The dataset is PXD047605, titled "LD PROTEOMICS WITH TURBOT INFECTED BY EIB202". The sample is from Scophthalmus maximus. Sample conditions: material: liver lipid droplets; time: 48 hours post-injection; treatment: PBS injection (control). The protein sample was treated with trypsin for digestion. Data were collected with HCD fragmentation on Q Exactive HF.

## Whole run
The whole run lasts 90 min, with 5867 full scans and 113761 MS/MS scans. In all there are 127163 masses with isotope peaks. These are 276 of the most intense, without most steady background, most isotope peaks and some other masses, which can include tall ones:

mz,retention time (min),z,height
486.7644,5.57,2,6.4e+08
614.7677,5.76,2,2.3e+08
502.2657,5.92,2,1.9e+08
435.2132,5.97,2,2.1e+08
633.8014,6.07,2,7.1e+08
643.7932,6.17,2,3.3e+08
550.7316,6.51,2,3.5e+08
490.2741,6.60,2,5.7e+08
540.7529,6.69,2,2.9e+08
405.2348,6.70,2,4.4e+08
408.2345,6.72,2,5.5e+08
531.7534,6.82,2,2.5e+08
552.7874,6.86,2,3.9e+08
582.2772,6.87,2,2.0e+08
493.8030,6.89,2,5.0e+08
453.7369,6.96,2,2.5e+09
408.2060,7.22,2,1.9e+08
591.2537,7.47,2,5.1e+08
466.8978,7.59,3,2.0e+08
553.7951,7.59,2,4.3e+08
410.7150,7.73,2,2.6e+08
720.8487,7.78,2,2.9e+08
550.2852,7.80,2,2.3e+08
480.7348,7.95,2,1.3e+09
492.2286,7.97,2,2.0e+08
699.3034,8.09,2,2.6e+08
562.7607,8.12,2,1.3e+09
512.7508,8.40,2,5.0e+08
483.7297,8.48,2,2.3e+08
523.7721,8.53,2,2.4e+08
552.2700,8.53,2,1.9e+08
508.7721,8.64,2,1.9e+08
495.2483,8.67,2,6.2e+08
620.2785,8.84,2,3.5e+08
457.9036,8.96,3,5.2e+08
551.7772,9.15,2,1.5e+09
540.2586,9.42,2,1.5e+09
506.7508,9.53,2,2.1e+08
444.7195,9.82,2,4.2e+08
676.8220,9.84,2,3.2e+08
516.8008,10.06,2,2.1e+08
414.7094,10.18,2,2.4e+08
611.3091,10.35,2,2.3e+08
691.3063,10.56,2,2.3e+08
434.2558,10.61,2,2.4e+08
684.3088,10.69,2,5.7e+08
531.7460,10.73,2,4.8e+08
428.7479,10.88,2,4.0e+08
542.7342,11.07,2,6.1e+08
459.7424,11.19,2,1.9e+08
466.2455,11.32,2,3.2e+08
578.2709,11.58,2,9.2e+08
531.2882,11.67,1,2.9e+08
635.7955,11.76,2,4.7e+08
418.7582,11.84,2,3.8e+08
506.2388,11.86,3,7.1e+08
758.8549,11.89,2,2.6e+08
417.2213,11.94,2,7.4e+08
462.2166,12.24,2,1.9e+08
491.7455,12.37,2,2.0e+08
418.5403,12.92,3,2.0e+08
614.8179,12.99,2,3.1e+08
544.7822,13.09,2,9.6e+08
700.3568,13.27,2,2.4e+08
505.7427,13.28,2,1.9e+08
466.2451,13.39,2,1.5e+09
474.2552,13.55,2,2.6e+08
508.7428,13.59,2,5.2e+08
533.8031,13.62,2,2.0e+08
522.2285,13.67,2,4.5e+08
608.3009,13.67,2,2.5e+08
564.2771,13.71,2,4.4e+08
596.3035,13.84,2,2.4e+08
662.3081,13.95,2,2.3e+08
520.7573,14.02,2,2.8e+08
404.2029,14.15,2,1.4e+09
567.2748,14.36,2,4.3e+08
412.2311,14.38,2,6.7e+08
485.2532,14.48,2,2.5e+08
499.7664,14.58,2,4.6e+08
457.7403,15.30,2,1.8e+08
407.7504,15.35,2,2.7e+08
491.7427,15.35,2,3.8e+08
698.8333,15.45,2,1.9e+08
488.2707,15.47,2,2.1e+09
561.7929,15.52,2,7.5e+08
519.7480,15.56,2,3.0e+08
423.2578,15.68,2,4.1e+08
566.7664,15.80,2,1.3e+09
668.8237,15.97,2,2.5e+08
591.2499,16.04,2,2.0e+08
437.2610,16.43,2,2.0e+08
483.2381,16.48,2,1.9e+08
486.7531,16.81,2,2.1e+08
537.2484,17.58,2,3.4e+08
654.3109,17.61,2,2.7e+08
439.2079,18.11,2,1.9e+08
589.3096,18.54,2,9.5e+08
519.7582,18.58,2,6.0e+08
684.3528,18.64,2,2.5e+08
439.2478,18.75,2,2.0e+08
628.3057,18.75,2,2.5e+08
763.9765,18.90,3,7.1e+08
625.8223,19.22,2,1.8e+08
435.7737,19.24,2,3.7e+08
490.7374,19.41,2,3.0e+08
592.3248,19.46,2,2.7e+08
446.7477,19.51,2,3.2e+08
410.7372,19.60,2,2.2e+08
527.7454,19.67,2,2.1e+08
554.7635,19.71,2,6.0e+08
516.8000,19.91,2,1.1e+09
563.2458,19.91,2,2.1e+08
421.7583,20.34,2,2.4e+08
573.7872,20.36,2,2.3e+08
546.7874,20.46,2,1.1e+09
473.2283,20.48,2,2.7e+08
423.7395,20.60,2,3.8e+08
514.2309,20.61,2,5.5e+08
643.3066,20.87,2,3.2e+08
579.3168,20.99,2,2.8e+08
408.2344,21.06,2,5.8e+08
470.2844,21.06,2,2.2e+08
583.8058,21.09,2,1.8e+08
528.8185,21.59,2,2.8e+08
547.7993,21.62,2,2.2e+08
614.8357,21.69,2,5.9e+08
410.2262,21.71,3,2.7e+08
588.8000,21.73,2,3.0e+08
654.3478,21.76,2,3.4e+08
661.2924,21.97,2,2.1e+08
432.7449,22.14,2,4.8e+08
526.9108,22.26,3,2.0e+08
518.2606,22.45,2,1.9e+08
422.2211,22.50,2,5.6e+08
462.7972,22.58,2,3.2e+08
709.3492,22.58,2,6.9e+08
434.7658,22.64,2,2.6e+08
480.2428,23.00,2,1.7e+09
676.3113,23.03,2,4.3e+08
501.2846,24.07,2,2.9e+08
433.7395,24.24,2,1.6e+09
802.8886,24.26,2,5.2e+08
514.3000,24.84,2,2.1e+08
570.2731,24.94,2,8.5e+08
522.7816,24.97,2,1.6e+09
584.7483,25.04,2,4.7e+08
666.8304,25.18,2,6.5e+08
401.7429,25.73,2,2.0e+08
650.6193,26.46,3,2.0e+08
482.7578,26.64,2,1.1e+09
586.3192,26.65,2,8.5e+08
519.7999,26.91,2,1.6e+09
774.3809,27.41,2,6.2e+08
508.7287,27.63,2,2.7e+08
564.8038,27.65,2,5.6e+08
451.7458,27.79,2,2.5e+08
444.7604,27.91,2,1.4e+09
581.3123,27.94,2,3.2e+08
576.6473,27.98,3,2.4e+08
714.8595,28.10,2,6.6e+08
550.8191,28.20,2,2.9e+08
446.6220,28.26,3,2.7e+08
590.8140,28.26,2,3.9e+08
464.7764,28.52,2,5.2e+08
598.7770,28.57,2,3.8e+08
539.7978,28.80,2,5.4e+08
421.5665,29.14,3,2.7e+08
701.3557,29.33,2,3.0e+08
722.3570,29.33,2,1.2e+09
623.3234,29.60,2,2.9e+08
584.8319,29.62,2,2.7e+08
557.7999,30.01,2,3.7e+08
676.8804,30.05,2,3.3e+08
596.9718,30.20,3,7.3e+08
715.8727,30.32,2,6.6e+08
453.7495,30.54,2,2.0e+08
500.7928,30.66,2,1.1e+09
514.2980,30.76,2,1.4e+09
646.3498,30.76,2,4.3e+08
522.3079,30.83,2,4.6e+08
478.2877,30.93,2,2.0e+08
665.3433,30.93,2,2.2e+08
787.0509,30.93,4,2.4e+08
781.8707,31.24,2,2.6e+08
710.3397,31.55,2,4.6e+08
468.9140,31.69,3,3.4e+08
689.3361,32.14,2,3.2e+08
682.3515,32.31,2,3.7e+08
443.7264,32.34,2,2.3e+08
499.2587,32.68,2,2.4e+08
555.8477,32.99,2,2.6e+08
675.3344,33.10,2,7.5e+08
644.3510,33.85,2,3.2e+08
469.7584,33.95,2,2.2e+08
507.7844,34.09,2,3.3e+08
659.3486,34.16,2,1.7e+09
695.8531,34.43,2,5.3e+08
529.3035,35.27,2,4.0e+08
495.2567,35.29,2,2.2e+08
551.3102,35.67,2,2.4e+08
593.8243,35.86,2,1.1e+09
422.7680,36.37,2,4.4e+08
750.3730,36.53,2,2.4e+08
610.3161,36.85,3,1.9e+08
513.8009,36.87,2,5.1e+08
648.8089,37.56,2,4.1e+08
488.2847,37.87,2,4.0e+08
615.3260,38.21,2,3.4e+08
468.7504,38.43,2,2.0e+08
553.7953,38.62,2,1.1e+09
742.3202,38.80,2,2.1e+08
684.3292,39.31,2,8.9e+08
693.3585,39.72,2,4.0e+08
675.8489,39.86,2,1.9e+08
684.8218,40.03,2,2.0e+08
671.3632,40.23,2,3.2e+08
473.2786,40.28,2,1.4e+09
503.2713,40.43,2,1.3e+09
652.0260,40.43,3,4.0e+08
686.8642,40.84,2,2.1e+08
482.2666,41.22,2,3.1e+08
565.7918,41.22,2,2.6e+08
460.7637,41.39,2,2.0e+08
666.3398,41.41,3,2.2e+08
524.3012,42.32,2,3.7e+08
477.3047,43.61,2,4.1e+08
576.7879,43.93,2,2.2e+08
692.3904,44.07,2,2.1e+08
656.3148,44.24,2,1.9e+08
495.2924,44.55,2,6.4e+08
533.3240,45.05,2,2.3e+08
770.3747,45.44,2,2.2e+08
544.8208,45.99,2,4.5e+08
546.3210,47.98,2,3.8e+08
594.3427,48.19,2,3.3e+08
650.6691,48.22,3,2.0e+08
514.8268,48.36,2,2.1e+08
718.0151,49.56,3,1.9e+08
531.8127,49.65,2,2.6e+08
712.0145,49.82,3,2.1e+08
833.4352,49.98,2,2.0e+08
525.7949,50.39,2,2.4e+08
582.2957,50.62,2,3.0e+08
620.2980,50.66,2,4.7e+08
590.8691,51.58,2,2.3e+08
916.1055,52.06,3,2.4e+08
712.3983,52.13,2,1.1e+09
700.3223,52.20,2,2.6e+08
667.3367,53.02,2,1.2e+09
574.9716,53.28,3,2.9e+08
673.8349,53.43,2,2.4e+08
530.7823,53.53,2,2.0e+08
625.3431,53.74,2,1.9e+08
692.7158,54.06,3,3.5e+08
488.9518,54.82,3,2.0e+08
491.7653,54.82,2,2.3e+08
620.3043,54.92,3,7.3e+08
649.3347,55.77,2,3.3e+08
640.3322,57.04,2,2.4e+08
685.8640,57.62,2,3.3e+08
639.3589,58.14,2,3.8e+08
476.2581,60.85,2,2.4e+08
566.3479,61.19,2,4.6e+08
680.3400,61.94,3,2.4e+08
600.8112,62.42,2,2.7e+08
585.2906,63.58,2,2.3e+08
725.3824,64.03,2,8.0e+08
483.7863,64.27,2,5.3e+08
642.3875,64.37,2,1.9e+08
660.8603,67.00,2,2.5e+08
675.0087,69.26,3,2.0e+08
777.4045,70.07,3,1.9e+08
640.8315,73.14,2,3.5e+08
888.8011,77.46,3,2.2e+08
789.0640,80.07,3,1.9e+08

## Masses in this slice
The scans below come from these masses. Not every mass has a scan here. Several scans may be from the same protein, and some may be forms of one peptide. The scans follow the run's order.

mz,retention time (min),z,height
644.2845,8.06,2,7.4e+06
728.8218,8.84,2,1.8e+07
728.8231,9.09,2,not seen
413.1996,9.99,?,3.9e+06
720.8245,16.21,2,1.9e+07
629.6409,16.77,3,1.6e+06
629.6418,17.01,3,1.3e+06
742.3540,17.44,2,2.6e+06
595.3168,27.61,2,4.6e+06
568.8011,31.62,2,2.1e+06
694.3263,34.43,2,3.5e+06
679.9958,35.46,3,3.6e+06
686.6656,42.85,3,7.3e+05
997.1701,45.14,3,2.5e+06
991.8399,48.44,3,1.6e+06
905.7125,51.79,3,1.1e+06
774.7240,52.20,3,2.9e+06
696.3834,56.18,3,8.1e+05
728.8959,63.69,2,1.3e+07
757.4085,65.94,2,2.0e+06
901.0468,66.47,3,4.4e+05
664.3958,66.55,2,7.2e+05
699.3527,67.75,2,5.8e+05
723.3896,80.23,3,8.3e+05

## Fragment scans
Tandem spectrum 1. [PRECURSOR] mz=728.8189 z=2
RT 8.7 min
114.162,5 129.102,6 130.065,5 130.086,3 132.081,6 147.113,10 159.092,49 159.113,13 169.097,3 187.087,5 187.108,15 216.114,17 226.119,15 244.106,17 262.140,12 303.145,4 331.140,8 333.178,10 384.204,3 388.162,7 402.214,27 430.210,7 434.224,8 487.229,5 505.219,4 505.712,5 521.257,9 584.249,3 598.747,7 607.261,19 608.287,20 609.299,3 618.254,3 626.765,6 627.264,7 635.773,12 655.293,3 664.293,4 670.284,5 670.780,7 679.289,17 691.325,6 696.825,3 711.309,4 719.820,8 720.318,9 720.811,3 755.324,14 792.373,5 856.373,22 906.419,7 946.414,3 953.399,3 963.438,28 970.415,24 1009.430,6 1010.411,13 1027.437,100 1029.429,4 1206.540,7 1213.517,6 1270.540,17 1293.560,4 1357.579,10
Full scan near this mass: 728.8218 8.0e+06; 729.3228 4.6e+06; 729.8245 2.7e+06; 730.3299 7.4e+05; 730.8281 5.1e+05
Assigned peaks:
147.113: y1 +K
262.140: y2 +D
333.178: y3 +A
434.224: y4 +T
521.257: y5 +S
608.287: y6 +S
755.324: y7 +M[+15.9949]
856.373: y8 +T
970.415: y9 +N
1027.437: y10 +G
1213.517: y11 +W
607.261: y11^2
1270.540: y12 +G
635.773: y12^2
1357.579: y13 +S
679.289: y13^2
187.108: b2 +VS
430.210: b4 +GW
487.229: b5 +G
129.102: y1-H2O
130.086: y1-NH3
691.325: y7-CH4SO
792.373: y8-CH4SO
906.419: y9-CH4SO
963.438: y10-CH4SO
1009.430: y10-H2O
1010.411: y10-NH3
505.219: y10-H2O^2
505.712: y10-NH3^2
598.747: y11-NH3^2
1206.540: y12-CH4SO
626.765: y12-H2O^2
627.264: y12-NH3^2
670.284: y13-H2O^2
670.780: y13-NH3^2
169.097: b2-H2O
226.119: b3-H2O
584.249: b6-NH3
159.113: a2
402.214: a4
696.825: precursor-CH4SO^2
719.820: precursor-H2O^2
331.140: int. SGW
388.162: int. SGWG
159.092: W immonium
720.318: precursor-H2O^2 13C
Sequence: VSGWGNTM[+15.9949]SSTADK (90%)
Source protein: trypsin (LOC118311085, A0A2U9AXD0)

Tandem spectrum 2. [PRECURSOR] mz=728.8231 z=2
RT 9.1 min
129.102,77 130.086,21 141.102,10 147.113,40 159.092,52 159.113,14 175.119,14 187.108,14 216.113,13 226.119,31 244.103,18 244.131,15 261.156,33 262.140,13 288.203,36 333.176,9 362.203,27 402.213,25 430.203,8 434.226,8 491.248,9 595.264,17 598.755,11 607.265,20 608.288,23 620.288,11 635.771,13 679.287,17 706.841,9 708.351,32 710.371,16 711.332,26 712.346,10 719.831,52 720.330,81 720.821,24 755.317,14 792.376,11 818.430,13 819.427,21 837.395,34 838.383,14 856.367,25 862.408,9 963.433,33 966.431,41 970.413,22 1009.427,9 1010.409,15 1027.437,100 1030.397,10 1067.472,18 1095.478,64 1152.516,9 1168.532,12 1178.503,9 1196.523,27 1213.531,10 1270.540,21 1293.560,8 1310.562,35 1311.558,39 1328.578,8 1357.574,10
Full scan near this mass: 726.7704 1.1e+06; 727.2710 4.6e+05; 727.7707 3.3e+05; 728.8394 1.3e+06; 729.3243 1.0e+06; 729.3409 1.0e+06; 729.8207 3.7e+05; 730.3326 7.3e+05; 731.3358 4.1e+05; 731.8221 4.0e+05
The same precursor as scan 1 and at about the same time. Recurring here: scan 1's y9, y10, y11, y11^2, y12, y12^2, y13 and y13^2.
Assigned peaks:
147.113: y1 +K
262.140: y2 +D
333.176: y3 +A
434.226: y4 +T
608.288: y6 +SS
755.317: y7 +M[+15.9949]
856.367: y8 +T
970.413: y9 +N
1027.437: y10 +G
1213.531: y11 +W
607.265: y11^2
1270.540: y12 +G
635.771: y12^2
1357.574: y13 +S
679.287: y13^2
187.108: b2 +VS
244.131: b3 +G
430.203: b4 +W
129.102: y1-H2O
130.086: y1-NH3
792.376: y8-CH4SO
963.433: y10-CH4SO
1009.427: y10-H2O
1010.409: y10-NH3
598.755: y11-NH3^2
226.119: b3-H2O
159.113: a2
402.213: a4
159.092: W immonium
Sequence: VSGWGNTM[+15.9949]SSTADK (99%)
Source protein: trypsin (LOC118311085, A0A2U9AXD0)
Further peaks fit a co-eluting peptide: RGSMYLEEETNK, 2+, precursor 728.84. Ions: y2 261.156, y3 362.203, y4 491.248, b5 595.264, y5 620.288, b6 708.351, b7 837.395, b8 966.431, b9 1095.478, b10 1196.523, b11 1310.562

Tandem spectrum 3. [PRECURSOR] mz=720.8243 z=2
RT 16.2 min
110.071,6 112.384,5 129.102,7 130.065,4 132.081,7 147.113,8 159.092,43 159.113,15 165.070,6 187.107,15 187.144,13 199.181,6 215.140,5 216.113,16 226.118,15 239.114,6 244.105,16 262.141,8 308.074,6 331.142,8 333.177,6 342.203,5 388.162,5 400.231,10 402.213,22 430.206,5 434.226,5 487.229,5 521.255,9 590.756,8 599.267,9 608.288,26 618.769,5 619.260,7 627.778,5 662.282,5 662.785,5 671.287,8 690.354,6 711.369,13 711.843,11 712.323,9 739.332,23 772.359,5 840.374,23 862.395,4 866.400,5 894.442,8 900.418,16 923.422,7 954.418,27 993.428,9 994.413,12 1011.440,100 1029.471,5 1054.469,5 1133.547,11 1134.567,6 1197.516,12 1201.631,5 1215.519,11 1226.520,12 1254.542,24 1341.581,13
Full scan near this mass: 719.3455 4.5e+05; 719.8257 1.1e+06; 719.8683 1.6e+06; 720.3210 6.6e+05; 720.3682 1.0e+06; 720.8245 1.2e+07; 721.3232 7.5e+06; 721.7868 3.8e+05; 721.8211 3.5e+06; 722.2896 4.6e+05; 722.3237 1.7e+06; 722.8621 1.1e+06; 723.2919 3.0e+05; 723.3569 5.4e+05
Relative to scan 1, the neutral mass is about 15.99 Da lighter. The peaks in common include that scan's b4, b5, y1, y2, y3, y4, y5 and y6. Shifted by that mass: that scan's y7 to 739.332, y8 to 840.374, y9 to 954.418, y10 to 1011.440, y11 to 1197.516.
Assigned peaks:
147.113: y1 +K
262.141: y2 +D
333.177: y3 +A
434.226: y4 +T
521.255: y5 +S
608.288: y6 +S
739.332: y7 +M
840.374: y8 +T
954.418: y9 +N
1011.440: y10 +G
1197.516: y11 +W
599.267: y11^2
1254.542: y12 +G
627.778: y12^2
1341.581: y13 +S
671.287: y13^2
187.107: b2 +VS
430.206: b4 +GW
487.229: b5 +G
129.102: y1-H2O
993.428: y10-H2O
994.413: y10-NH3
590.756: y11-NH3^2
618.769: y12-H2O^2
619.260: y12-NH3^2
662.282: y13-H2O^2
662.785: y13-NH3^2
226.118: b3-H2O
159.113: a2
402.213: a4
216.113: int. GW-CO
244.105: int. GW
331.142: int. SGW
388.162: int. SGWG
159.092: W immonium
Sequence: VSGWGNTMSSTADK (99%)
Source protein: trypsin (LOC118311085, A0A2U9AXD0)
Further peaks fit a co-eluting peptide: LLDAEGAEQDPAGR, 2+, precursor 721.35. Ions: b3 342.203, y4 400.231, y7 772.359, y9 900.418, y12 1215.519

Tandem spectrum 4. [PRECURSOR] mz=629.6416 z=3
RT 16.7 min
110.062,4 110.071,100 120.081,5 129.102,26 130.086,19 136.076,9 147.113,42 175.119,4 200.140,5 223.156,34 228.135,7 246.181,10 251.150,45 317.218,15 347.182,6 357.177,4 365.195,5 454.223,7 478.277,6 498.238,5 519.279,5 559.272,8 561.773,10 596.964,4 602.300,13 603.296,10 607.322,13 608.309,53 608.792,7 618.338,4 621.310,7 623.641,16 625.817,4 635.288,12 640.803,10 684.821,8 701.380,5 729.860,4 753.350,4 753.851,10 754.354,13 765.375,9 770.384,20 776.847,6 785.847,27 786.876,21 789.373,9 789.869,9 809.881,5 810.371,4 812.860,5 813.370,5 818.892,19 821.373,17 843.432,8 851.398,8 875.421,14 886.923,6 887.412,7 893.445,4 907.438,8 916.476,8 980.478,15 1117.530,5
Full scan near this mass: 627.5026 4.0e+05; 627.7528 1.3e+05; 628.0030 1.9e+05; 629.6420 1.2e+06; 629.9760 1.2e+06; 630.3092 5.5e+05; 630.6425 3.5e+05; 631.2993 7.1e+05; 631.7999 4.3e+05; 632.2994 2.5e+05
Assigned peaks:
147.113: y1 +K
246.181: y2 +V
317.218: y3 +A
519.279: y5 +SD
618.338: y6 +V
765.375: y7 +M[+15.9949]
893.445: y8 +Q
980.478: y9 +S
1117.530: y10 +H
559.272: y10^2
640.803: y11^2 +Y
818.892: y14^2 +NLE
875.421: y15^2 +L
251.150: b2 +HL
365.195: b3 +N
478.277: b4 +L
607.322: b5 +E
770.384: b6 +Y
907.438: b7 +H
454.223: b7^2
561.773: b9^2 +SQ
635.288: b10^2 +M[+15.9949]
684.821: b11^2 +V
785.847: b13^2 +SD
821.373: b14^2 +A
129.102: y1-H2O
130.086: y1-NH3
701.380: y7-CH4SO
916.476: y9-CH4SO
809.881: y14-H2O^2
810.371: y14-NH3^2
843.432: y15-CH4SO^2
347.182: b3-H2O
753.350: b6-NH3
776.847: b13-H2O^2
812.860: b14-NH3^2
223.156: a2
608.309: precursor-CH4SO^3
623.641: precursor-H2O^3
200.140: int. LN-CO
228.135: int. LN
357.177: int. NLE
110.071: H immonium
136.076: Y immonium
Sequence: HLNLEYHSQM[+15.9949]VSDAVK (99%)
Source protein: Isocitrate dehydrogenase [NAD] subunit, mitochondrial (SMAX5B_014151, A0A2U9BGZ1)

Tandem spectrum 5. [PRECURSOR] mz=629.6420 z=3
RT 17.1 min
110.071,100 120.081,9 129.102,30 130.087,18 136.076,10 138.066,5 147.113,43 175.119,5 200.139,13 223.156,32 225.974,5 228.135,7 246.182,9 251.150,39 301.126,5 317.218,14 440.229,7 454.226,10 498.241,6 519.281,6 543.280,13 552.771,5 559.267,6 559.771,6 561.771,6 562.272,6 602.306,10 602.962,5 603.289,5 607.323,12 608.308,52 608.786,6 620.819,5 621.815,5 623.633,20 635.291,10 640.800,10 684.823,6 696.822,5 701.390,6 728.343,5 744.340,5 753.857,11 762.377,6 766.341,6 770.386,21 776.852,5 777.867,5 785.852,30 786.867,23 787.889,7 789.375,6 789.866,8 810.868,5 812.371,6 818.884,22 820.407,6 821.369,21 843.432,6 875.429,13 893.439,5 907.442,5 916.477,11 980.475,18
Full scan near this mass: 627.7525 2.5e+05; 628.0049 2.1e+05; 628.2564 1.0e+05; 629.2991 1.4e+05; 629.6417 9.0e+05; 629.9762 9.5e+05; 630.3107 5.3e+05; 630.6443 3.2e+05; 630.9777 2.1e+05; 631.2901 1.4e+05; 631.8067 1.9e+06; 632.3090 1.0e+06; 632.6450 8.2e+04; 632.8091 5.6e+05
Same precursor as scan 4 and at about the same time. Shared peaks include that scan's y3, y5, y8, y9, y10^2, y11^2, y14^2 and y15^2.
Assigned peaks:
147.113: y1 +K
246.182: y2 +V
317.218: y3 +A
519.281: y5 +SD
893.439: y8 +QM[+15.9949]V
980.475: y9 +S
559.267: y10^2 +H
640.800: y11^2 +Y
818.884: y14^2 +NLE
875.429: y15^2 +L
251.150: b2 +HL
607.323: b5 +NLE
770.386: b6 +Y
907.442: b7 +H
454.226: b7^2
561.771: b9^2 +SQ
635.291: b10^2 +M[+15.9949]
684.823: b11^2 +V
728.343: b12^2 +S
785.852: b13^2 +D
821.369: b14^2 +A
129.102: y1-H2O
130.087: y1-NH3
916.477: y9-CH4SO
843.432: y15-CH4SO^2
552.771: b9-H2O^2
776.852: b13-H2O^2
812.371: b14-H2O^2
223.156: a2
608.308: precursor-CH4SO^3
623.633: precursor-H2O^3
200.139: int. LN-CO
228.135: int. LN
110.071: H immonium
136.076: Y immonium
559.771: y10^2 13C
562.272: b9^2 13C
Sequence: HLNLEYHSQM[+15.9949]VSDAVK (99%)
Source protein: Isocitrate dehydrogenase [NAD] subunit, mitochondrial (SMAX5B_014151, A0A2U9BGZ1)

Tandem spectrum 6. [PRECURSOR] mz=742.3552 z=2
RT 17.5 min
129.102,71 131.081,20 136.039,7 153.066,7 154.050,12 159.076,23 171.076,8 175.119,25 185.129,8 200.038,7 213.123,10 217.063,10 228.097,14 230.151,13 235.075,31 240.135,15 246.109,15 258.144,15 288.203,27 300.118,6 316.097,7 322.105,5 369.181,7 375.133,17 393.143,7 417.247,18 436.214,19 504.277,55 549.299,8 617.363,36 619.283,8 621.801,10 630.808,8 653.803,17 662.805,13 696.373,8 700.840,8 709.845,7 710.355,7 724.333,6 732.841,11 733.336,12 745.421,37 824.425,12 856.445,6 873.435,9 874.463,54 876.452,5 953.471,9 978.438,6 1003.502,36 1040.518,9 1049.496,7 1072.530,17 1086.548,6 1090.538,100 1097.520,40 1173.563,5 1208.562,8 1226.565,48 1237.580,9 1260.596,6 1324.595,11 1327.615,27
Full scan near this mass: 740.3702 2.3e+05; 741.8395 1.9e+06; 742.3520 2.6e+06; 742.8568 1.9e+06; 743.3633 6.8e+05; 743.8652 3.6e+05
Assigned peaks:
175.119: y1 +R
436.214: y4 +SSS
549.299: y5 +I
696.373: y6 +F
824.425: y7 +Q
953.471: y8 +E
1097.520: y10 +GS
1226.565: y11 +E
1327.615: y12 +T
258.144: b2 +[+57.0215]-VT
1208.562: y11-H2O
240.135: b2-H2O
369.181: b3-H2O
129.102: a1
230.151: a2
Sequence: [+57.0215]-VTEGSEQFISSSR (75%)
Source protein: trypsin (LOC118311085, A0A2U9AXD0), if the peptide is right

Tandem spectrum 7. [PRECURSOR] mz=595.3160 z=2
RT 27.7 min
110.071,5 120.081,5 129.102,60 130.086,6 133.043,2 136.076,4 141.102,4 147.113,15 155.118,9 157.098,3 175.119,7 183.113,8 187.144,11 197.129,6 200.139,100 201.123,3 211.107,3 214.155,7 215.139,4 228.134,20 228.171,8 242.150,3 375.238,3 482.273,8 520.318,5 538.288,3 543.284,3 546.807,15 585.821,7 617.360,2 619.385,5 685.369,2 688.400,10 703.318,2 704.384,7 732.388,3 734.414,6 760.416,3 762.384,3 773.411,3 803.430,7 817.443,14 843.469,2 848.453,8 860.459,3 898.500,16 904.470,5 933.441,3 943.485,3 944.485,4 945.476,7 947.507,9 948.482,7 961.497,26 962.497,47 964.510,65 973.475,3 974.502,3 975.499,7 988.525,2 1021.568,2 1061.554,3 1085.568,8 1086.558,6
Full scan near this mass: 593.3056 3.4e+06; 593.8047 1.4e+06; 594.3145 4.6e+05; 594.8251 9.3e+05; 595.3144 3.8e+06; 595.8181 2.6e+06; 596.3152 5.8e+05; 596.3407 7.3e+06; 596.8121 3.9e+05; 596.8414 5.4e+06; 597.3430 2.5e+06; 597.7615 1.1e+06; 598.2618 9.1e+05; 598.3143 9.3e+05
Assigned peaks:
147.113: y1 +K
520.318: y4 +M[+15.9949]LI
619.385: y5 +V
734.414: y6 +D
848.453: y7 +N
962.497: y8 +N
228.134: b2 +NI
129.102: y1-H2O
130.086: y1-NH3
898.500: y8-CH4SO
944.485: y8-H2O
945.476: y8-NH3
211.107: b2-NH3
200.139: a2
Sequence: NINNDVM[+15.9949]LIK (99%)
Source protein: trypsin (LOC118311085, A0A2U9AXD0)

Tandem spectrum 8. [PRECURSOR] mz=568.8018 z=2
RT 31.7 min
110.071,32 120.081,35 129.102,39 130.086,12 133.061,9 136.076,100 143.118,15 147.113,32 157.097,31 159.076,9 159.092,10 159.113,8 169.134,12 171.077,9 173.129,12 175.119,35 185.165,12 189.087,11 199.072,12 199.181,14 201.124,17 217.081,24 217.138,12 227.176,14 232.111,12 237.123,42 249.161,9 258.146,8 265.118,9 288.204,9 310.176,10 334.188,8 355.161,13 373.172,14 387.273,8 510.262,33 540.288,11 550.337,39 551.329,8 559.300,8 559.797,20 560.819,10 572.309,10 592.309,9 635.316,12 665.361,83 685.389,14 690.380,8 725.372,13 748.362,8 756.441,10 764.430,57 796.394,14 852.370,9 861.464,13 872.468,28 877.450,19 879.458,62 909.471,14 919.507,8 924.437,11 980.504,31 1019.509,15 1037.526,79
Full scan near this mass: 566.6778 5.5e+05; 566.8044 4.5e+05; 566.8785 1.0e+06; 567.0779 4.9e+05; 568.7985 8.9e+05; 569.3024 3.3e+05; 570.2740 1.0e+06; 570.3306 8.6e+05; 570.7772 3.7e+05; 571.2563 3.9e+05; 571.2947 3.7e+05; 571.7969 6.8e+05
Assigned peaks:
175.119: y1 +R
288.204: y2 +L
387.273: y3 +V
550.337: y4 +Y
665.361: y5 +D
764.430: y6 +V
879.458: y7 +D
980.504: y8 +T
1037.526: y9 +G
157.097: b2 +VG
258.146: b3 +T
373.172: b4 +D
1019.509: y9-H2O
510.262: y9-H2O^2
355.161: b4-H2O
129.102: a2
559.797: precursor-H2O^2
159.076: int. GT
189.087: int. TD-CO
199.072: int. TD-H2O
217.081: int. TD
136.076: Y immonium
Sequence: VGTDVDYVLR (99%)
Source protein: Triadin (F2P81_024518, A0A6A4RV37)

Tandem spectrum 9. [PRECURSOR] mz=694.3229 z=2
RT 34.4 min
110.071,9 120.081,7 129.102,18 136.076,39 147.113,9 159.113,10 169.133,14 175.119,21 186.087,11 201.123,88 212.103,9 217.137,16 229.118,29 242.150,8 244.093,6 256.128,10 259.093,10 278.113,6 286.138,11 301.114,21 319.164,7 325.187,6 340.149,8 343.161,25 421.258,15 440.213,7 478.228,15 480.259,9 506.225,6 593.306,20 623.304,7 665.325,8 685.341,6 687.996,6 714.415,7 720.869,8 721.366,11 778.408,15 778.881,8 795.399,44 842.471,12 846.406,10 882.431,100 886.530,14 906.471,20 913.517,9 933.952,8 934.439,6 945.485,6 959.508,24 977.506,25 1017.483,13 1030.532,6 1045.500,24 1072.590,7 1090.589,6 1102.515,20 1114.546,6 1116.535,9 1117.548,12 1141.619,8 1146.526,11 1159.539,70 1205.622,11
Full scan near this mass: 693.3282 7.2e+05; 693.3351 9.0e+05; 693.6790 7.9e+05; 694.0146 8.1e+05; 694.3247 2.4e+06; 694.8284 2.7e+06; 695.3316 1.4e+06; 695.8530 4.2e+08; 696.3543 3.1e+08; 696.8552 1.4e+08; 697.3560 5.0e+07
Assigned peaks:
175.119: y1 +R
421.258: y3 +FV
593.306: y5 +GD
795.399: y7 +TT
882.431: y8 +S
1045.500: y9 +Y
1102.515: y10 +G
1159.539: y11 +G
229.118: b2 +DL
286.138: b3 +G
343.161: b4 +G
506.225: b5 +Y
201.123: a2
478.228: a5
278.113: int. GGY
120.081: F immonium
136.076: Y immonium
Sequence: DLGGYSTTGDFVR (90%)
Source protein: Isocitrate dehydrogenase [NAD] subunit, mitochondrial (SMAX5B_014151, A0A2U9BGZ1)

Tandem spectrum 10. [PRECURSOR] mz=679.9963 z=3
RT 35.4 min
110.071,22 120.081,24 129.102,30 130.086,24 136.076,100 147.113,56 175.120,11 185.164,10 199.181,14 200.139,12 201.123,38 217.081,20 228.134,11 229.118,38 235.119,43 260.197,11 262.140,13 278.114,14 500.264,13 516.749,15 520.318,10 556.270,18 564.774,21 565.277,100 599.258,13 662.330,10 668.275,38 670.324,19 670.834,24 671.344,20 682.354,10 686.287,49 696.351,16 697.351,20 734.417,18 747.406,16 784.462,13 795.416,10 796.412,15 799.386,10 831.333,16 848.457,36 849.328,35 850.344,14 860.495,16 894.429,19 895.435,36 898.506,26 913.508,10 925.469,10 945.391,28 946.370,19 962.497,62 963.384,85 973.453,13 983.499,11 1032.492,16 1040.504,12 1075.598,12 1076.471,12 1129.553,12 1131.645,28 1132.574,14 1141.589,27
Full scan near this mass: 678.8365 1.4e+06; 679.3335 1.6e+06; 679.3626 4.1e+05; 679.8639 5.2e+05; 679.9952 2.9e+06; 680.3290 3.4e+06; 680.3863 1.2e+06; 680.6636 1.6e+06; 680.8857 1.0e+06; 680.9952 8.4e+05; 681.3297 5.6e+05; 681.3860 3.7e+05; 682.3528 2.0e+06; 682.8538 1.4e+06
Relative to scan 7, the neutral mass is about 848.35 Da heavier. The peaks in common include that scan's y1, y4, y6, y7 and y8. Moved by the same mass: that scan's b2 to 1076.471 (b9 here).
Assigned peaks:
147.113: y1 +K
260.197: y2 +I
520.318: y4 +M[+15.9949]L
734.417: y6 +DV
848.457: y7 +N
962.497: y8 +N
1075.598: y9 +I
235.119: b2 +HP
599.258: b5 +NYS
686.287: b6 +S
963.384: b8 +YN
1076.471: b9 +I
129.102: y1-H2O
130.086: y1-NH3
668.275: b6-H2O
831.333: b7-H2O
945.391: b8-H2O
946.370: b8-NH3
200.139: int. NI-CO
228.134: int. NI
278.114: int. NY
110.071: H immonium
136.076: Y immonium
Sequence: HPNYSSYNINNDVM[+15.9949]LIK (99%)
Source protein: trypsin (LOC118311085, A0A2U9AXD0)

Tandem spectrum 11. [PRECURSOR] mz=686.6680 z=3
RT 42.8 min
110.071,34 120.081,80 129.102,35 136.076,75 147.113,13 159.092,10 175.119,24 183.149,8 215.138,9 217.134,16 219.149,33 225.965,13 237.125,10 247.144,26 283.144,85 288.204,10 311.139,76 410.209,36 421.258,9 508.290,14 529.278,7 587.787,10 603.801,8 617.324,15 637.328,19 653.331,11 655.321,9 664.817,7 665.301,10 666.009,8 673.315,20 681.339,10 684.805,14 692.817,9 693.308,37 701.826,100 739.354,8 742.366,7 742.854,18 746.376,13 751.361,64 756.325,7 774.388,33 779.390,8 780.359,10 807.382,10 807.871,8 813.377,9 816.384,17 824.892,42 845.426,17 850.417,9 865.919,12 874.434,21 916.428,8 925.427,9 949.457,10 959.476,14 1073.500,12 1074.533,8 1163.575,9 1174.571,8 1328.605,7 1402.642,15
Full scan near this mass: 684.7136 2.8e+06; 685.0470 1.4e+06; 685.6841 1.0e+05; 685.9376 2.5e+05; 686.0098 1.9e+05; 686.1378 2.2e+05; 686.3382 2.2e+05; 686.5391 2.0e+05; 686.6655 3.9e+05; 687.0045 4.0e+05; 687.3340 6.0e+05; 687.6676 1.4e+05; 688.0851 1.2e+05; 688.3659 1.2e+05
Assigned peaks:
175.119: y1 +R
421.258: y3 +FV
508.290: y4 +S
637.328: y5 +E
774.388: y6 +H
845.426: y7 +A
959.476: y8 +N
1073.500: y9 +N
1174.571: y10 +T
587.787: y10^2
673.315: y12^2 +GN
1402.642: y13 +G
701.826: y13^2
751.361: y14^2 +V
824.892: y15^2 +F
874.434: y16^2 +V
311.139: b2 +FY
410.209: b3 +V
1328.605: y12-NH3
692.817: y13-H2O^2
693.308: y13-NH3^2
742.366: y14-H2O^2
742.854: y14-NH3^2
816.384: y15-NH3^2
865.919: y16-NH3^2
283.144: a2
219.149: int. VF-CO
247.144: int. VF
110.071: H immonium
120.081: F immonium
136.076: Y immonium
Sequence: FYVFVGGNTNNAHESFVR (99%)
Source protein: Triadin (F2P81_024518, A0A6A4RV37)

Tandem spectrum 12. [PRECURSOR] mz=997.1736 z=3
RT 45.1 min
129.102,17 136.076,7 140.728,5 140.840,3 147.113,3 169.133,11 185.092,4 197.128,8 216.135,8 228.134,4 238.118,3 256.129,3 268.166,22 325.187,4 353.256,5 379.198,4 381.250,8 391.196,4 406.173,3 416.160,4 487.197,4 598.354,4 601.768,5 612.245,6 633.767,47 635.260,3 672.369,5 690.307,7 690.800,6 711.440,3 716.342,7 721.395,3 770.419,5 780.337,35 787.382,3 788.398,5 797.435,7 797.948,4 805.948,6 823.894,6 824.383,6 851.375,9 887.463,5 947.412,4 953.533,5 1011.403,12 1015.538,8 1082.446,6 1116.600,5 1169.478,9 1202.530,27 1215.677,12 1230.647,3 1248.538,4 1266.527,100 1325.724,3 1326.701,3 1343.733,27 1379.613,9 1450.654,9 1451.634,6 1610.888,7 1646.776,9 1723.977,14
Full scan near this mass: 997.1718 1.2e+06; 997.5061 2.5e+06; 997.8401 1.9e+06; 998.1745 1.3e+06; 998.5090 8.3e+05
Assigned peaks:
147.113: y1 +K
612.245: y5
780.337: y7 +PA
851.375: y8 +A
1011.403: y9 +C[+57.0215]
1082.446: y10 +A
1169.478: y11 +S
1266.527: y12 +P
633.767: y12^2
1379.613: y13 +L
690.307: y13^2
1450.654: y14 +A
1646.776: y16 +PV
823.894: y16^2
598.354: b6
711.440: b7 +L
953.533: b9 +NQ
1116.600: b10 +Y
1215.677: b11 +V
1343.733: b12 +Q
672.369: b12^2
1610.888: b15 +PVA
805.948: b15^2
1723.977: b16 +L
129.102: y1-H2O
716.342: y7-CH4SO
947.412: y9-CH4SO
1202.530: y12-CH4SO
601.768: y12-CH4SO^2
1325.724: b12-H2O
1326.701: b12-NH3
797.435: b15-NH3^2
169.133: int. PV-CO
185.092: int. PS
197.128: int. PV
216.135: int. SK
228.134: int. LN
238.118: int. PSA-H2O
256.129: int. PSA
268.166: int. PVA
325.187: int. VQP
381.250: int. PVAL
391.196: int. QYV
406.173: int. NQY
416.160: int. PSAC[+57.0215]
487.197: int. PSAC[+57.0215]A
136.076: Y immonium
Sequence: LSKPATLNQYVQPVALPSAC[+57.0215]APAGTM[+15.9949]C[+57.0215]K (99%)
Source protein: trypsin (LOC118311085, A0A2U9AXD0)

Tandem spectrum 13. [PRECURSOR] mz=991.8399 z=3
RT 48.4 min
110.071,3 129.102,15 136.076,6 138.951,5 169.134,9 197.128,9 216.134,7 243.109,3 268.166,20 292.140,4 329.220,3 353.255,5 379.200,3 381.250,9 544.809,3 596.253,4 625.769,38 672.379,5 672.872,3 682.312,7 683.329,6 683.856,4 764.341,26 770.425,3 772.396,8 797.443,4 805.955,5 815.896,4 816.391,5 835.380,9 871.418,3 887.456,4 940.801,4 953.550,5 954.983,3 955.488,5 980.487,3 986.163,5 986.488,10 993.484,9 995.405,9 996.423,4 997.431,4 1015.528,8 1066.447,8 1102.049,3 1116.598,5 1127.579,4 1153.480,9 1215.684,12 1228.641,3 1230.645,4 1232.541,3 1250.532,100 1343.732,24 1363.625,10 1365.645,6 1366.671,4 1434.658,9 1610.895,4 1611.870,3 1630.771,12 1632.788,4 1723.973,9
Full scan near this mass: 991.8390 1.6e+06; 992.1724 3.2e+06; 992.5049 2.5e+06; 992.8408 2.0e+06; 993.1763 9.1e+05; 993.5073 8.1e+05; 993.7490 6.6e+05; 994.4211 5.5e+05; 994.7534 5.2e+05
Compared with scan 12, the neutral mass is about 16.00 Da lighter. Recurring here: that scan's b9, b10, b11, b12, b12^2, b15, b15^2 and b16. Moved by the same mass: scan 12's y5 to 596.253, y7 to 764.341, y8 to 835.380, y9 to 995.405, y10 to 1066.447.
Assigned peaks:
596.253: y5
764.341: y7 +PA
835.380: y8 +A
995.405: y9 +C[+57.0215]
1066.447: y10 +A
1153.480: y11 +S
1250.532: y12 +P
625.769: y12^2
1363.625: y13 +L
682.312: y13^2
1434.658: y14 +A
1630.771: y16 +PV
815.896: y16^2
329.220: b3 +LSK
953.550: b9
1116.598: b10 +Y
1215.684: b11 +V
1343.732: b12 +Q
672.379: b12^2
770.425: b14^2 +PV
1610.895: b15 +A
805.955: b15^2
1723.973: b16 +L
129.102: y1-H2O
1232.541: y12-H2O
871.418: y17-NH3^2
797.443: b15-NH3^2
986.163: precursor-NH3^3
169.134: int. PV-CO
197.128: int. PV
216.134: int. SK
243.109: int. NQ
268.166: int. PVA
381.250: int. PVAL
136.076: Y immonium
816.391: y16^2 13C
Sequence: LSKPATLNQYVQPVALPSAC[+57.0215]APAGTMC[+57.0215]K (99%)
Source protein: trypsin (LOC118311085, A0A2U9AXD0)

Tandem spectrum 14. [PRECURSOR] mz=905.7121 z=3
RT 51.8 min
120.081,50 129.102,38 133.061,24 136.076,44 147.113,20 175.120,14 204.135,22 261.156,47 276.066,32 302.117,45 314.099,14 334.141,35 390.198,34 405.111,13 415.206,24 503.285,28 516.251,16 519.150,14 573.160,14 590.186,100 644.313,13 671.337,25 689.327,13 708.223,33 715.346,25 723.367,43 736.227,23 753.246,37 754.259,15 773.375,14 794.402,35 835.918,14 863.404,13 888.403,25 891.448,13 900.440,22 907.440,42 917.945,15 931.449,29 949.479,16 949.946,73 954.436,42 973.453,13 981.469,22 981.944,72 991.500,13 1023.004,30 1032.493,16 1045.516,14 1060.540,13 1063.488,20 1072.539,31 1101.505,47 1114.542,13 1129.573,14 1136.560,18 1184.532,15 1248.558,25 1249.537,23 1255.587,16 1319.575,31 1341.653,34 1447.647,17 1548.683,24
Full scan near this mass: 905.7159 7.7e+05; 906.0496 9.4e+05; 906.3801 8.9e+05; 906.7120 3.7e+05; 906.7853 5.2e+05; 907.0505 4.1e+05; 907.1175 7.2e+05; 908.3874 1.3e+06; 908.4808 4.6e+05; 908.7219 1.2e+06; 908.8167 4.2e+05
Assigned peaks:
147.113: y1 +K
204.135: y2 +G
261.156: y3 +G
390.198: y4 +E
503.285: y5 +L
723.367: y7 +GY
794.402: y8 +A
954.436: y9 +C[+57.0215]
1101.505: y10 +F
1248.558: y11 +M[+15.9949]
1319.575: y12 +A
1447.647: y13 +Q
1548.683: y14 +T
981.944: y18^2
1063.488: y19^2 +Y
276.066: b2 +DC[+57.0215]
405.111: b3 +E
519.150: b4 +N
590.186: b5 +A
753.246: b6 +Y
129.102: y1-H2O
1255.587: y12-CH4SO
949.946: y18-CH4SO^2
573.160: b5-NH3
736.227: b6-NH3
302.117: int. PGM[+15.9949]
516.251: int. PGM[+15.9949]IT
644.313: int. PGM[+15.9949]ITQ
120.081: F immonium
136.076: Y immonium
Sequence: DC[+57.0215]ENAYPGM[+15.9949]ITQAM[+15.9949]FC[+57.0215]AGYLEGGK (99%)
Source protein: trypsin (LOC118311085, A0A2U9AXD0)

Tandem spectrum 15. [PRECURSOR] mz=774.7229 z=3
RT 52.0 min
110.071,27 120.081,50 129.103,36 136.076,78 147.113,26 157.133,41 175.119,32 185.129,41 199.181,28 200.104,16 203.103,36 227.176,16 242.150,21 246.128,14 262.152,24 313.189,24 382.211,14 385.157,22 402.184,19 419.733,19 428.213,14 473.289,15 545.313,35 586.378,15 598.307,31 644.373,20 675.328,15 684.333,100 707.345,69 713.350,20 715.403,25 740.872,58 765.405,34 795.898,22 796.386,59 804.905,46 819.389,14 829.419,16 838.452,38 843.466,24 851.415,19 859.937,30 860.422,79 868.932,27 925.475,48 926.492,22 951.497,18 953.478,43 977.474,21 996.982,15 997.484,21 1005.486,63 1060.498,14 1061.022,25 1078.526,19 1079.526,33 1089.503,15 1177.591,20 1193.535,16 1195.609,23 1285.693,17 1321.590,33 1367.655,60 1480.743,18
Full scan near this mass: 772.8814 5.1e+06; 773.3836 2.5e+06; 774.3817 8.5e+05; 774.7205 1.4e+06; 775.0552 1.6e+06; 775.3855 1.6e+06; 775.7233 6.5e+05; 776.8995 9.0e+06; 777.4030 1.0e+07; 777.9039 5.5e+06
Assigned peaks:
175.119: y1 +R
644.373: y5
838.452: y7 +GH
419.733: y7^2
953.478: y8 +D
1195.609: y10 +EL
598.307: y10^2
1367.655: y12 +GD
684.333: y12^2
1480.743: y13 +I
740.872: y13^2
804.905: y14^2 +Q
868.932: y15^2 +Q
925.475: y16^2 +L
1005.486: y17^2 +C[+57.0215]
713.350: y18^3 +Q
185.129: b2 +LA
313.189: b3 +Q
382.211: y6-H2O^2
1177.591: y10-H2O
675.328: y12-H2O^2
795.898: y14-H2O^2
796.386: y14-NH3^2
859.937: y15-H2O^2
860.422: y15-NH3^2
996.982: y17-NH3^2
157.133: a2
200.104: int. AQ
242.150: int. LQ
402.184: int. QC[+57.0215]L
110.071: H immonium
997.484: y17-NH3^2 13C
Sequence: LAQC[+57.0215]LQQIGDELDGHVELQR (99%)
Source protein: Bcl-2 Bcl-2 homology region 1-3 domain-containing protein (F2P81_015218, A0A6A4SL76)

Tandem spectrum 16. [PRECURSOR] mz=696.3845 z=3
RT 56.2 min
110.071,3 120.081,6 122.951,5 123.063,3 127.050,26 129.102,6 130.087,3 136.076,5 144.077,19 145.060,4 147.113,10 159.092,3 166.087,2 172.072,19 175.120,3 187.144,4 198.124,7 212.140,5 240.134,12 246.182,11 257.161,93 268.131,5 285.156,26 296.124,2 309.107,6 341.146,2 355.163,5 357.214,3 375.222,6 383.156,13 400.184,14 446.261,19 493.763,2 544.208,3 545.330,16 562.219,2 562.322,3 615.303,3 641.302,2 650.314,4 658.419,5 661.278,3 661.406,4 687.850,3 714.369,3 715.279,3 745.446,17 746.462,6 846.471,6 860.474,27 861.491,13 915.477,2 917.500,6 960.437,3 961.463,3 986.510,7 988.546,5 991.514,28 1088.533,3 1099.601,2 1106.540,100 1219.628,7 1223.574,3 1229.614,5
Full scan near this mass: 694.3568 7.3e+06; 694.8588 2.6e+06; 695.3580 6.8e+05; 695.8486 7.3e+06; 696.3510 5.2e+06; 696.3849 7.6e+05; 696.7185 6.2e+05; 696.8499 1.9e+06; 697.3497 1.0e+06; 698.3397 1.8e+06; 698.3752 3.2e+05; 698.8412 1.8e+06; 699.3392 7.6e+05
Assigned peaks:
147.113: y1 +K
562.322: y5
846.471: y8 +NAV
917.500: y9 +A
988.546: y10 +A
915.477: b9
986.510: b10 +A
493.763: b10^2
1099.601: b11 +L
129.102: y1-H2O
130.087: y1-NH3
198.124: b2-H2O
Sequence: SKLEDIASAALAANAVSQVTK (90%)
Source protein: Uncharacterized protein (F2P81_026309, A0A6A4RMS1)

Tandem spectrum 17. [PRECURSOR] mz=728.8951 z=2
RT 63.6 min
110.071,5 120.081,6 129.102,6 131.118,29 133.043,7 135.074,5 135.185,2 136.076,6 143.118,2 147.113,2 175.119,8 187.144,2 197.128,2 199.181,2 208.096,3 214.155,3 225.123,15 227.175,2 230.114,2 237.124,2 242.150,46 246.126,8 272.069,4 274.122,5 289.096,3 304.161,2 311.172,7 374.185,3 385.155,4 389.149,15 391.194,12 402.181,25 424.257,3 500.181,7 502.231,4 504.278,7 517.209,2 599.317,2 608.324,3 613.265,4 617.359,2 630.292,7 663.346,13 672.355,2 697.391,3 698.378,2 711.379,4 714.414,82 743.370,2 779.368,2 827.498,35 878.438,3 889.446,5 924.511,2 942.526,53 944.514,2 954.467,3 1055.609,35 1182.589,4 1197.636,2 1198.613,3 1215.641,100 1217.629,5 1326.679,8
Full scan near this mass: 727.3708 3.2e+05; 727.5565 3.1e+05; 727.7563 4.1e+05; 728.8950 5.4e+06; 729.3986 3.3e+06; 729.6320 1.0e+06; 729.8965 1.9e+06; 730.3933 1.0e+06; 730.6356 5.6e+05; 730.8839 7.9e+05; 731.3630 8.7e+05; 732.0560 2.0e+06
Assigned peaks:
175.119: y1 +R
304.161: y2 +E
391.194: y3 +S
504.278: y4 +L
617.359: y5 +I
714.414: y6 +P
827.498: y7 +L
942.526: y8 +D
1055.609: y9 +L
1215.641: y10 +C[+57.0215]
608.324: y10^2
672.355: y11^2 +Q
242.150: b2 +LQ
402.181: b3 +C[+57.0215]
630.292: b5 +LD
743.370: b6 +L
697.391: y6-NH3
924.511: y8-H2O
1197.636: y10-H2O
1198.613: y10-NH3
599.317: y10-H2O^2
1326.679: y11-NH3
663.346: y11-H2O^2
225.123: b2-NH3
385.155: b3-NH3
613.265: b5-NH3
214.155: a2
374.185: a3
199.181: int. IL-CO
227.175: int. IL
246.126: int. C[+57.0215]L-CO
274.122: int. C[+57.0215]L
289.096: int. QC[+57.0215]
389.149: int. C[+57.0215]LD
502.231: int. C[+57.0215]LDL
517.209: int. QC[+57.0215]LD
133.043: C(cam) immonium
Sequence: LQC[+57.0215]LDLPILSER (99%)
Source protein: trypsin (LOC118311085, A0A2U9AXD0)

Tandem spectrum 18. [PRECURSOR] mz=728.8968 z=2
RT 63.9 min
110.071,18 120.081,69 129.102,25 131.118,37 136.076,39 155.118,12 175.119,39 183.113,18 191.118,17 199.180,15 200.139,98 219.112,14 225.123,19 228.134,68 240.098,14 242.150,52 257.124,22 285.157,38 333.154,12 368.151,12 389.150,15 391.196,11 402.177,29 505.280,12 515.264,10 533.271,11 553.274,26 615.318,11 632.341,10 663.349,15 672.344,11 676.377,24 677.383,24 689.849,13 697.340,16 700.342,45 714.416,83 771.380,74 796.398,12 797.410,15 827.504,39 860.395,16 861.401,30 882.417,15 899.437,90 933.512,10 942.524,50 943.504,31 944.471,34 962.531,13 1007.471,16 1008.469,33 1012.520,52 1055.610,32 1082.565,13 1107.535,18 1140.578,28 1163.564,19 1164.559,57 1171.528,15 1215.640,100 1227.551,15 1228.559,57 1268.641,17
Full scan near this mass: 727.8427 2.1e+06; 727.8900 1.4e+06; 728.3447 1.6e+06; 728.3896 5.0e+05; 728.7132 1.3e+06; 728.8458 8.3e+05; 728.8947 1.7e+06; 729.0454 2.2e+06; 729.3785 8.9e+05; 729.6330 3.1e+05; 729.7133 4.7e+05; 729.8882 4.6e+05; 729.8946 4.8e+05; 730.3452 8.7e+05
Same precursor as scan 17 and at about the same time. The peaks in common include that scan's b3, y1, y3, y6, y7, y8, y9 and y10.
Assigned peaks:
175.119: y1 +R
391.196: y3 +SE
714.416: y6 +PIL
827.504: y7 +L
942.524: y8 +D
1055.610: y9 +L
1215.640: y10 +C[+57.0215]
242.150: b2 +LQ
402.177: b3 +C[+57.0215]
515.264: b4 +L
663.349: y11-H2O^2
225.123: b2-NH3
389.150: int. C[+57.0215]LD
Sequence: LQC[+57.0215]LDLPILSER (99%)
Source protein: trypsin (LOC118311085, A0A2U9AXD0)
Further peaks fit a co-eluting peptide: FANSLVGVQQQLQAFNTYR, 3+, precursor 728.71. Ions: b2 219.112, b3 333.154, b5 533.271, y4 553.274, b6 632.341, y5 700.342, y6 771.380, y7 899.437, y8 1012.520, y9 1140.578, y10 1268.641

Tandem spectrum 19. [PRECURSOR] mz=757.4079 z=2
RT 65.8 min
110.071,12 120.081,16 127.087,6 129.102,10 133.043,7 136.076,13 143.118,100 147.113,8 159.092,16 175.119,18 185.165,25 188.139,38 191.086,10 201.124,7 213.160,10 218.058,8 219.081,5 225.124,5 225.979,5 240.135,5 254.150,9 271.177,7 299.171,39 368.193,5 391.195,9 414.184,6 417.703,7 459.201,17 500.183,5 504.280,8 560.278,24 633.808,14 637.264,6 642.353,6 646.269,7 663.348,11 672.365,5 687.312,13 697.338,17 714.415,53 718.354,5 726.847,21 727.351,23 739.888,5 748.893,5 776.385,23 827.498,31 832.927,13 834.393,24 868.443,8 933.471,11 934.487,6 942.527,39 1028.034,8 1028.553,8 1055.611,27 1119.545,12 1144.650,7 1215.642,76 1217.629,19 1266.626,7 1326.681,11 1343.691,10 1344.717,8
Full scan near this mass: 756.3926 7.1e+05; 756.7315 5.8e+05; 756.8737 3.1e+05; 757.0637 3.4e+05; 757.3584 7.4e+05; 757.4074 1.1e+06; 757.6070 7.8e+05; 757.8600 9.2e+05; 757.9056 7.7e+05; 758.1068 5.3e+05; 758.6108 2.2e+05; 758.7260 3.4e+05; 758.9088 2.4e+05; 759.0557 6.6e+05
Against scan 18, the neutral mass is about 57.02 Da heavier. Recurring here: that scan's y1, y3, y6, y7, y8, y9 and y10. Moved by the same mass: that scan's b2 to 299.171, b3 to 459.201.
Assigned peaks:
175.119: y1 +R
391.195: y3 +SE
504.280: y4 +L
714.415: y6 +PI
827.498: y7 +L
942.527: y8 +D
1055.611: y9 +L
1215.642: y10 +C[+57.0215]
1343.691: y11 +Q
299.171: b2 +[+57.0215]-LQ
459.201: b3 +C[+57.0215]
687.312: b5 +LD
1326.681: y11-NH3
663.348: y11-H2O^2
143.118: a1
271.177: a2
748.893: precursor-NH3^2
201.124: int. LS
133.043: C(cam) immonium
Sequence: [+57.0215]-LQC[+57.0215]LDLPILSER (85%)
Source protein: trypsin (LOC118311085, A0A2U9AXD0)

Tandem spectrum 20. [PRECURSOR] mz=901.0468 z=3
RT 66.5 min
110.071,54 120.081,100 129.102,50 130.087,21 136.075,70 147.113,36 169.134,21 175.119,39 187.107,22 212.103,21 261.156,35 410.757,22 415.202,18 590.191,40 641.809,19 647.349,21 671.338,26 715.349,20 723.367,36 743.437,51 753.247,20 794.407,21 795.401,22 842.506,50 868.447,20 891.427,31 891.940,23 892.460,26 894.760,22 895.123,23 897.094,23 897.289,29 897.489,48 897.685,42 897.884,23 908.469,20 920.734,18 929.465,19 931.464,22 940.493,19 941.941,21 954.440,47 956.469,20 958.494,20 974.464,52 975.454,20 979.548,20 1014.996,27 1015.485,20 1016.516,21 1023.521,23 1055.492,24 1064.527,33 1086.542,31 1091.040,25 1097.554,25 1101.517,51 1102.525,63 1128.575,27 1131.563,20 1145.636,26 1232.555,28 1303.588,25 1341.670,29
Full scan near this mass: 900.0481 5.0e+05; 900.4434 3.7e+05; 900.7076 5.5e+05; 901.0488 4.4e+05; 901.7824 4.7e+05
Assigned peaks:
147.113: y1 +K
261.156: y3 +GG
723.367: y7
794.407: y8 +A
954.440: y9 +C[+57.0215]
1101.517: y10 +F
1232.555: y11 +M
1303.588: y12 +A
1055.492: y19^2
590.191: b5
753.247: b6 +Y
129.102: y1-H2O
130.087: y1-NH3
187.107: y2-NH3
415.202: int. PGM[+15.9949]I
120.081: F immonium
136.075: Y immonium
1102.525: y10 13C
Sequence: DC[+57.0215]ENAYPGM[+15.9949]ITQAMFC[+57.0215]AGYLEGGK via the M+2 peak (55%) / DC[+57.0215]ENAYP[+15.9949]GMITQAMFC[+57.0215]AGYLEGGK via the M+2 peak (35%)
The site of the modification is ambiguous.
Source protein: trypsin (LOC118311085, A0A2U9AXD0)

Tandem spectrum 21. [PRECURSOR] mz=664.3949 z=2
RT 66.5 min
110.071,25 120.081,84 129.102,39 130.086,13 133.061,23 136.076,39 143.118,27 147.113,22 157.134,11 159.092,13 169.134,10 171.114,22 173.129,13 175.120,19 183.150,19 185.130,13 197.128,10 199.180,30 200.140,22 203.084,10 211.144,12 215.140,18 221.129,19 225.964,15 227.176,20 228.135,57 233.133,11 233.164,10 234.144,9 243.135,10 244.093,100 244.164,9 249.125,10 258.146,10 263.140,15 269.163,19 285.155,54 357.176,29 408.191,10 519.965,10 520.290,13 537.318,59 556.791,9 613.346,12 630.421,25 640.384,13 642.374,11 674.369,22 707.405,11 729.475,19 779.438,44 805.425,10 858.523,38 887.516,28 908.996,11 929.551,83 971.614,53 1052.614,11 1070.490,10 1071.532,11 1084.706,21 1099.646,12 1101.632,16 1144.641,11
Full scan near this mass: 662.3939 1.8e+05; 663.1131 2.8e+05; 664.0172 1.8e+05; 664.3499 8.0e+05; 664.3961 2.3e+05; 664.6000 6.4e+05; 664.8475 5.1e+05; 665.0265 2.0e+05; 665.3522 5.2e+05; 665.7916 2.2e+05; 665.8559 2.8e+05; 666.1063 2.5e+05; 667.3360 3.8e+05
Assigned peaks:
147.113: y1 +K
630.421: y6
729.475: y7 +V
858.523: y8 +E
971.614: y9 +L
1084.706: y10 +I
244.093: b2 +DQ
357.176: b3 +I
129.102: y1-H2O
130.086: y1-NH3
258.146: int. VGT
Sequence: DQILEVGTVLLK (99%)
Source protein: Bcl-2 Bcl-2 homology region 1-3 domain-containing protein (F2P81_015218, A0A6A4SL76)

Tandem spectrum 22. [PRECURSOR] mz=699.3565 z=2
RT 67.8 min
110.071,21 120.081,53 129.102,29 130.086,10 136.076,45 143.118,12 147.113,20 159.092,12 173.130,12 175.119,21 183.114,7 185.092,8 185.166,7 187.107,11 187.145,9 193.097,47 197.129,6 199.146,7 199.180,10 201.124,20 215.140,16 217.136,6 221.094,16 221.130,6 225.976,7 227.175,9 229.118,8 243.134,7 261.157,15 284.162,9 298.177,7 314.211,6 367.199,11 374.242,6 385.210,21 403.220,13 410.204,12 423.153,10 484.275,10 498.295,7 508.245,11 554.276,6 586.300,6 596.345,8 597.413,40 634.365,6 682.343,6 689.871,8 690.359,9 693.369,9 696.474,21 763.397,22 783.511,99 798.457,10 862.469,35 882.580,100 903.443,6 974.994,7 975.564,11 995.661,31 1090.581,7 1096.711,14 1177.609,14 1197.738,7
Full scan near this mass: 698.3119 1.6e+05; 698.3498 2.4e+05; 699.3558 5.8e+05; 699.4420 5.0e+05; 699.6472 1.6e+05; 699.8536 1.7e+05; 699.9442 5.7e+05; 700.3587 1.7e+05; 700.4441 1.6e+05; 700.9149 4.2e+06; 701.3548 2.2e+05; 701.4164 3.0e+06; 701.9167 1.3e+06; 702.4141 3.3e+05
Assigned peaks:
147.113: y1 +K
261.157: y2 +N
374.242: y3 +L
634.365: y5 +M[+15.9949]L
763.397: y6 +E
862.469: y7 +V
975.564: y8 +I
1090.581: y9 +D
1177.609: y10 +S
221.094: b2 +GY
423.153: b4 +SD
129.102: y1-H2O
130.086: y1-NH3
193.097: a2
690.359: precursor-H2O^2
136.076: Y immonium
Sequence: GYSDIVEM[+15.9949]LLNK (99%)
Source protein: Osteoclast-stimulating factor 1 (ostf1, A0A8D3BZ90)
Further peaks fit a co-eluting peptide: ISTTLVSVPLIVR, 2+, precursor 699.44. Ions: y1 175.119, b2 201.124, b4 403.220, y5 597.413, y7 783.511, y8 882.580, y9 995.661, y10 1096.711

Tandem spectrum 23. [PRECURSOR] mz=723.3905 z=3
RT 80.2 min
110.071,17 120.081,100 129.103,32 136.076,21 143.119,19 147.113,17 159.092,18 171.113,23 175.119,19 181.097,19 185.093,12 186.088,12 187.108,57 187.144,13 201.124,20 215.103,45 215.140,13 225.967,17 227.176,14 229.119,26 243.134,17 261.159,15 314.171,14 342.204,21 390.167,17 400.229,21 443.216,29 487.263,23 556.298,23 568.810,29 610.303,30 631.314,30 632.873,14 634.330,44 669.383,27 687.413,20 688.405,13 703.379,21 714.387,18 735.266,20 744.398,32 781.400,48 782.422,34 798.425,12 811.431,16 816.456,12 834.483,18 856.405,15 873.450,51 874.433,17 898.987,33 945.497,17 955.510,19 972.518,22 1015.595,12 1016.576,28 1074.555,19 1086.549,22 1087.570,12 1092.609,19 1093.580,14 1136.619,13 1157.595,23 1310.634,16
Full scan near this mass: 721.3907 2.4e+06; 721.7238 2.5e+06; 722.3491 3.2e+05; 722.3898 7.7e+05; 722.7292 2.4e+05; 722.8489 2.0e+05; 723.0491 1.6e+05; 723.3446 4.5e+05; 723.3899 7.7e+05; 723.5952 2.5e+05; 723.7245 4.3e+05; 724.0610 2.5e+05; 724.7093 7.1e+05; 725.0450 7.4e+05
Assigned peaks:
147.113: y1 +K
261.159: y2 +N
631.314: y5 +NQQ
744.398: y6 +L
873.450: y7 +E
972.518: y8 +V
1086.549: y9 +N
1157.595: y10 +A
215.103: b2 +DV
314.171: b3 +V
443.216: b4 +E
556.298: b5 +L
669.383: b6 +L
129.103: y1-H2O
856.405: y7-NH3
634.330: y11-H2O^2
798.425: y14-NH3^2
187.108: a2
342.204: int. VEL
Sequence: DVVELLLTQANVELNQQNK (99%)
Source protein: Osteoclast-stimulating factor 1 (ostf1, A0A8D3BZ90)

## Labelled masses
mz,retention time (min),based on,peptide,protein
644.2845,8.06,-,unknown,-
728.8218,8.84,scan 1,VSGWGNTM[+15.9949]SSTADK,trypsin (A0A2U9AXD0)
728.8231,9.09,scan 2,VSGWGNTM[+15.9949]SSTADK,trypsin (A0A2U9AXD0)
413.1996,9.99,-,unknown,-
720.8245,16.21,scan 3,VSGWGNTMSSTADK,trypsin (A0A2U9AXD0)
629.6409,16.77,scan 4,HLNLEYHSQM[+15.9949]VSDAVK,"Isocitrate dehydrogenase [NAD] subunit, mitochondrial (A0A2U9BGZ1)"
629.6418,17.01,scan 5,HLNLEYHSQM[+15.9949]VSDAVK,"Isocitrate dehydrogenase [NAD] subunit, mitochondrial (A0A2U9BGZ1)"
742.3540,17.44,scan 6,[+57.0215]-VTEGSEQFISSSR (uncertain),"trypsin (A0A2U9AXD0), if the peptide is right"
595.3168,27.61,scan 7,NINNDVM[+15.9949]LIK,trypsin (A0A2U9AXD0)
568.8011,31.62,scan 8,VGTDVDYVLR,Triadin (A0A6A4RV37)
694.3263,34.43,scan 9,DLGGYSTTGDFVR,"Isocitrate dehydrogenase [NAD] subunit, mitochondrial (A0A2U9BGZ1)"
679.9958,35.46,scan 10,HPNYSSYNINNDVM[+15.9949]LIK,trypsin (A0A2U9AXD0)
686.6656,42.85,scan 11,FYVFVGGNTNNAHESFVR,Triadin (A0A6A4RV37)
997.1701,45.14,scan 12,LSKPATLNQYVQPVALPSAC[+57.0215]APAGTM[+15.9949]C[+57.0215]K,trypsin (A0A2U9AXD0)
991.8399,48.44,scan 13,LSKPATLNQYVQPVALPSAC[+57.0215]APAGTMC[+57.0215]K,trypsin (A0A2U9AXD0)
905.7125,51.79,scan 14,DC[+57.0215]ENAYPGM[+15.9949]ITQAM[+15.9949]FC[+57.0215]AGYLEGGK,trypsin (A0A2U9AXD0)
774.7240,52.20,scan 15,LAQC[+57.0215]LQQIGDELDGHVELQR,Bcl-2 Bcl-2 homology region 1-3 domain-containing protein (A0A6A4SL76)
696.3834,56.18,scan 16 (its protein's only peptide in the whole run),SKLEDIASAALAANAVSQVTK,Uncharacterized protein (A0A6A4RMS1) (rests on one peptide)
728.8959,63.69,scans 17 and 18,LQC[+57.0215]LDLPILSER,trypsin (A0A2U9AXD0)
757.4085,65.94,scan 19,[+57.0215]-LQC[+57.0215]LDLPILSER,trypsin (A0A2U9AXD0)
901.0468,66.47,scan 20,DC[+57.0215]ENAYPGM[+15.9949]ITQAMFC[+57.0215]AGYLEGGK via the M+2 peak (site uncertain),trypsin (A0A2U9AXD0)
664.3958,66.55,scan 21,DQILEVGTVLLK,Bcl-2 Bcl-2 homology region 1-3 domain-containing protein (A0A6A4SL76)
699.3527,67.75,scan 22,GYSDIVEM[+15.9949]LLNK,ostf1
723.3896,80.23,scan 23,DVVELLLTQANVELNQQNK,ostf1

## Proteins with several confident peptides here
- Scans 1, 2, 3, 7, 10, 12, 13, 14, 17, 18, 19 and 20: 6 peptides of trypsin (LOC118311085, A0A2U9AXD0). These scans cover residues 125-183 and 186-221 of its 274 residues. Scan 6 may belong here too.
- Scans 4, 5 and 9: 2 peptides of Isocitrate dehydrogenase [NAD] subunit, mitochondrial (SMAX5B_014151, A0A2U9BGZ1). These scans cover residues 335-350 and 362-374 of its 386 residues.
- Scans 8 and 11: 2 peptides of Triadin (F2P81_024518, A0A6A4RV37). These scans cover residues 19-36 and 65-74 of its 1149 residues.
- Scans 15 and 21: 2 peptides of Bcl-2 Bcl-2 homology region 1-3 domain-containing protein (F2P81_015218, A0A6A4SL76). These scans cover residues 25-36 and 71-90 of its 202 residues.
- Scans 22 and 23: 2 peptides of Osteoclast-stimulating factor 1 (ostf1, A0A8D3BZ90). These scans cover residues 120-138 and 151-162 of its 214 residues.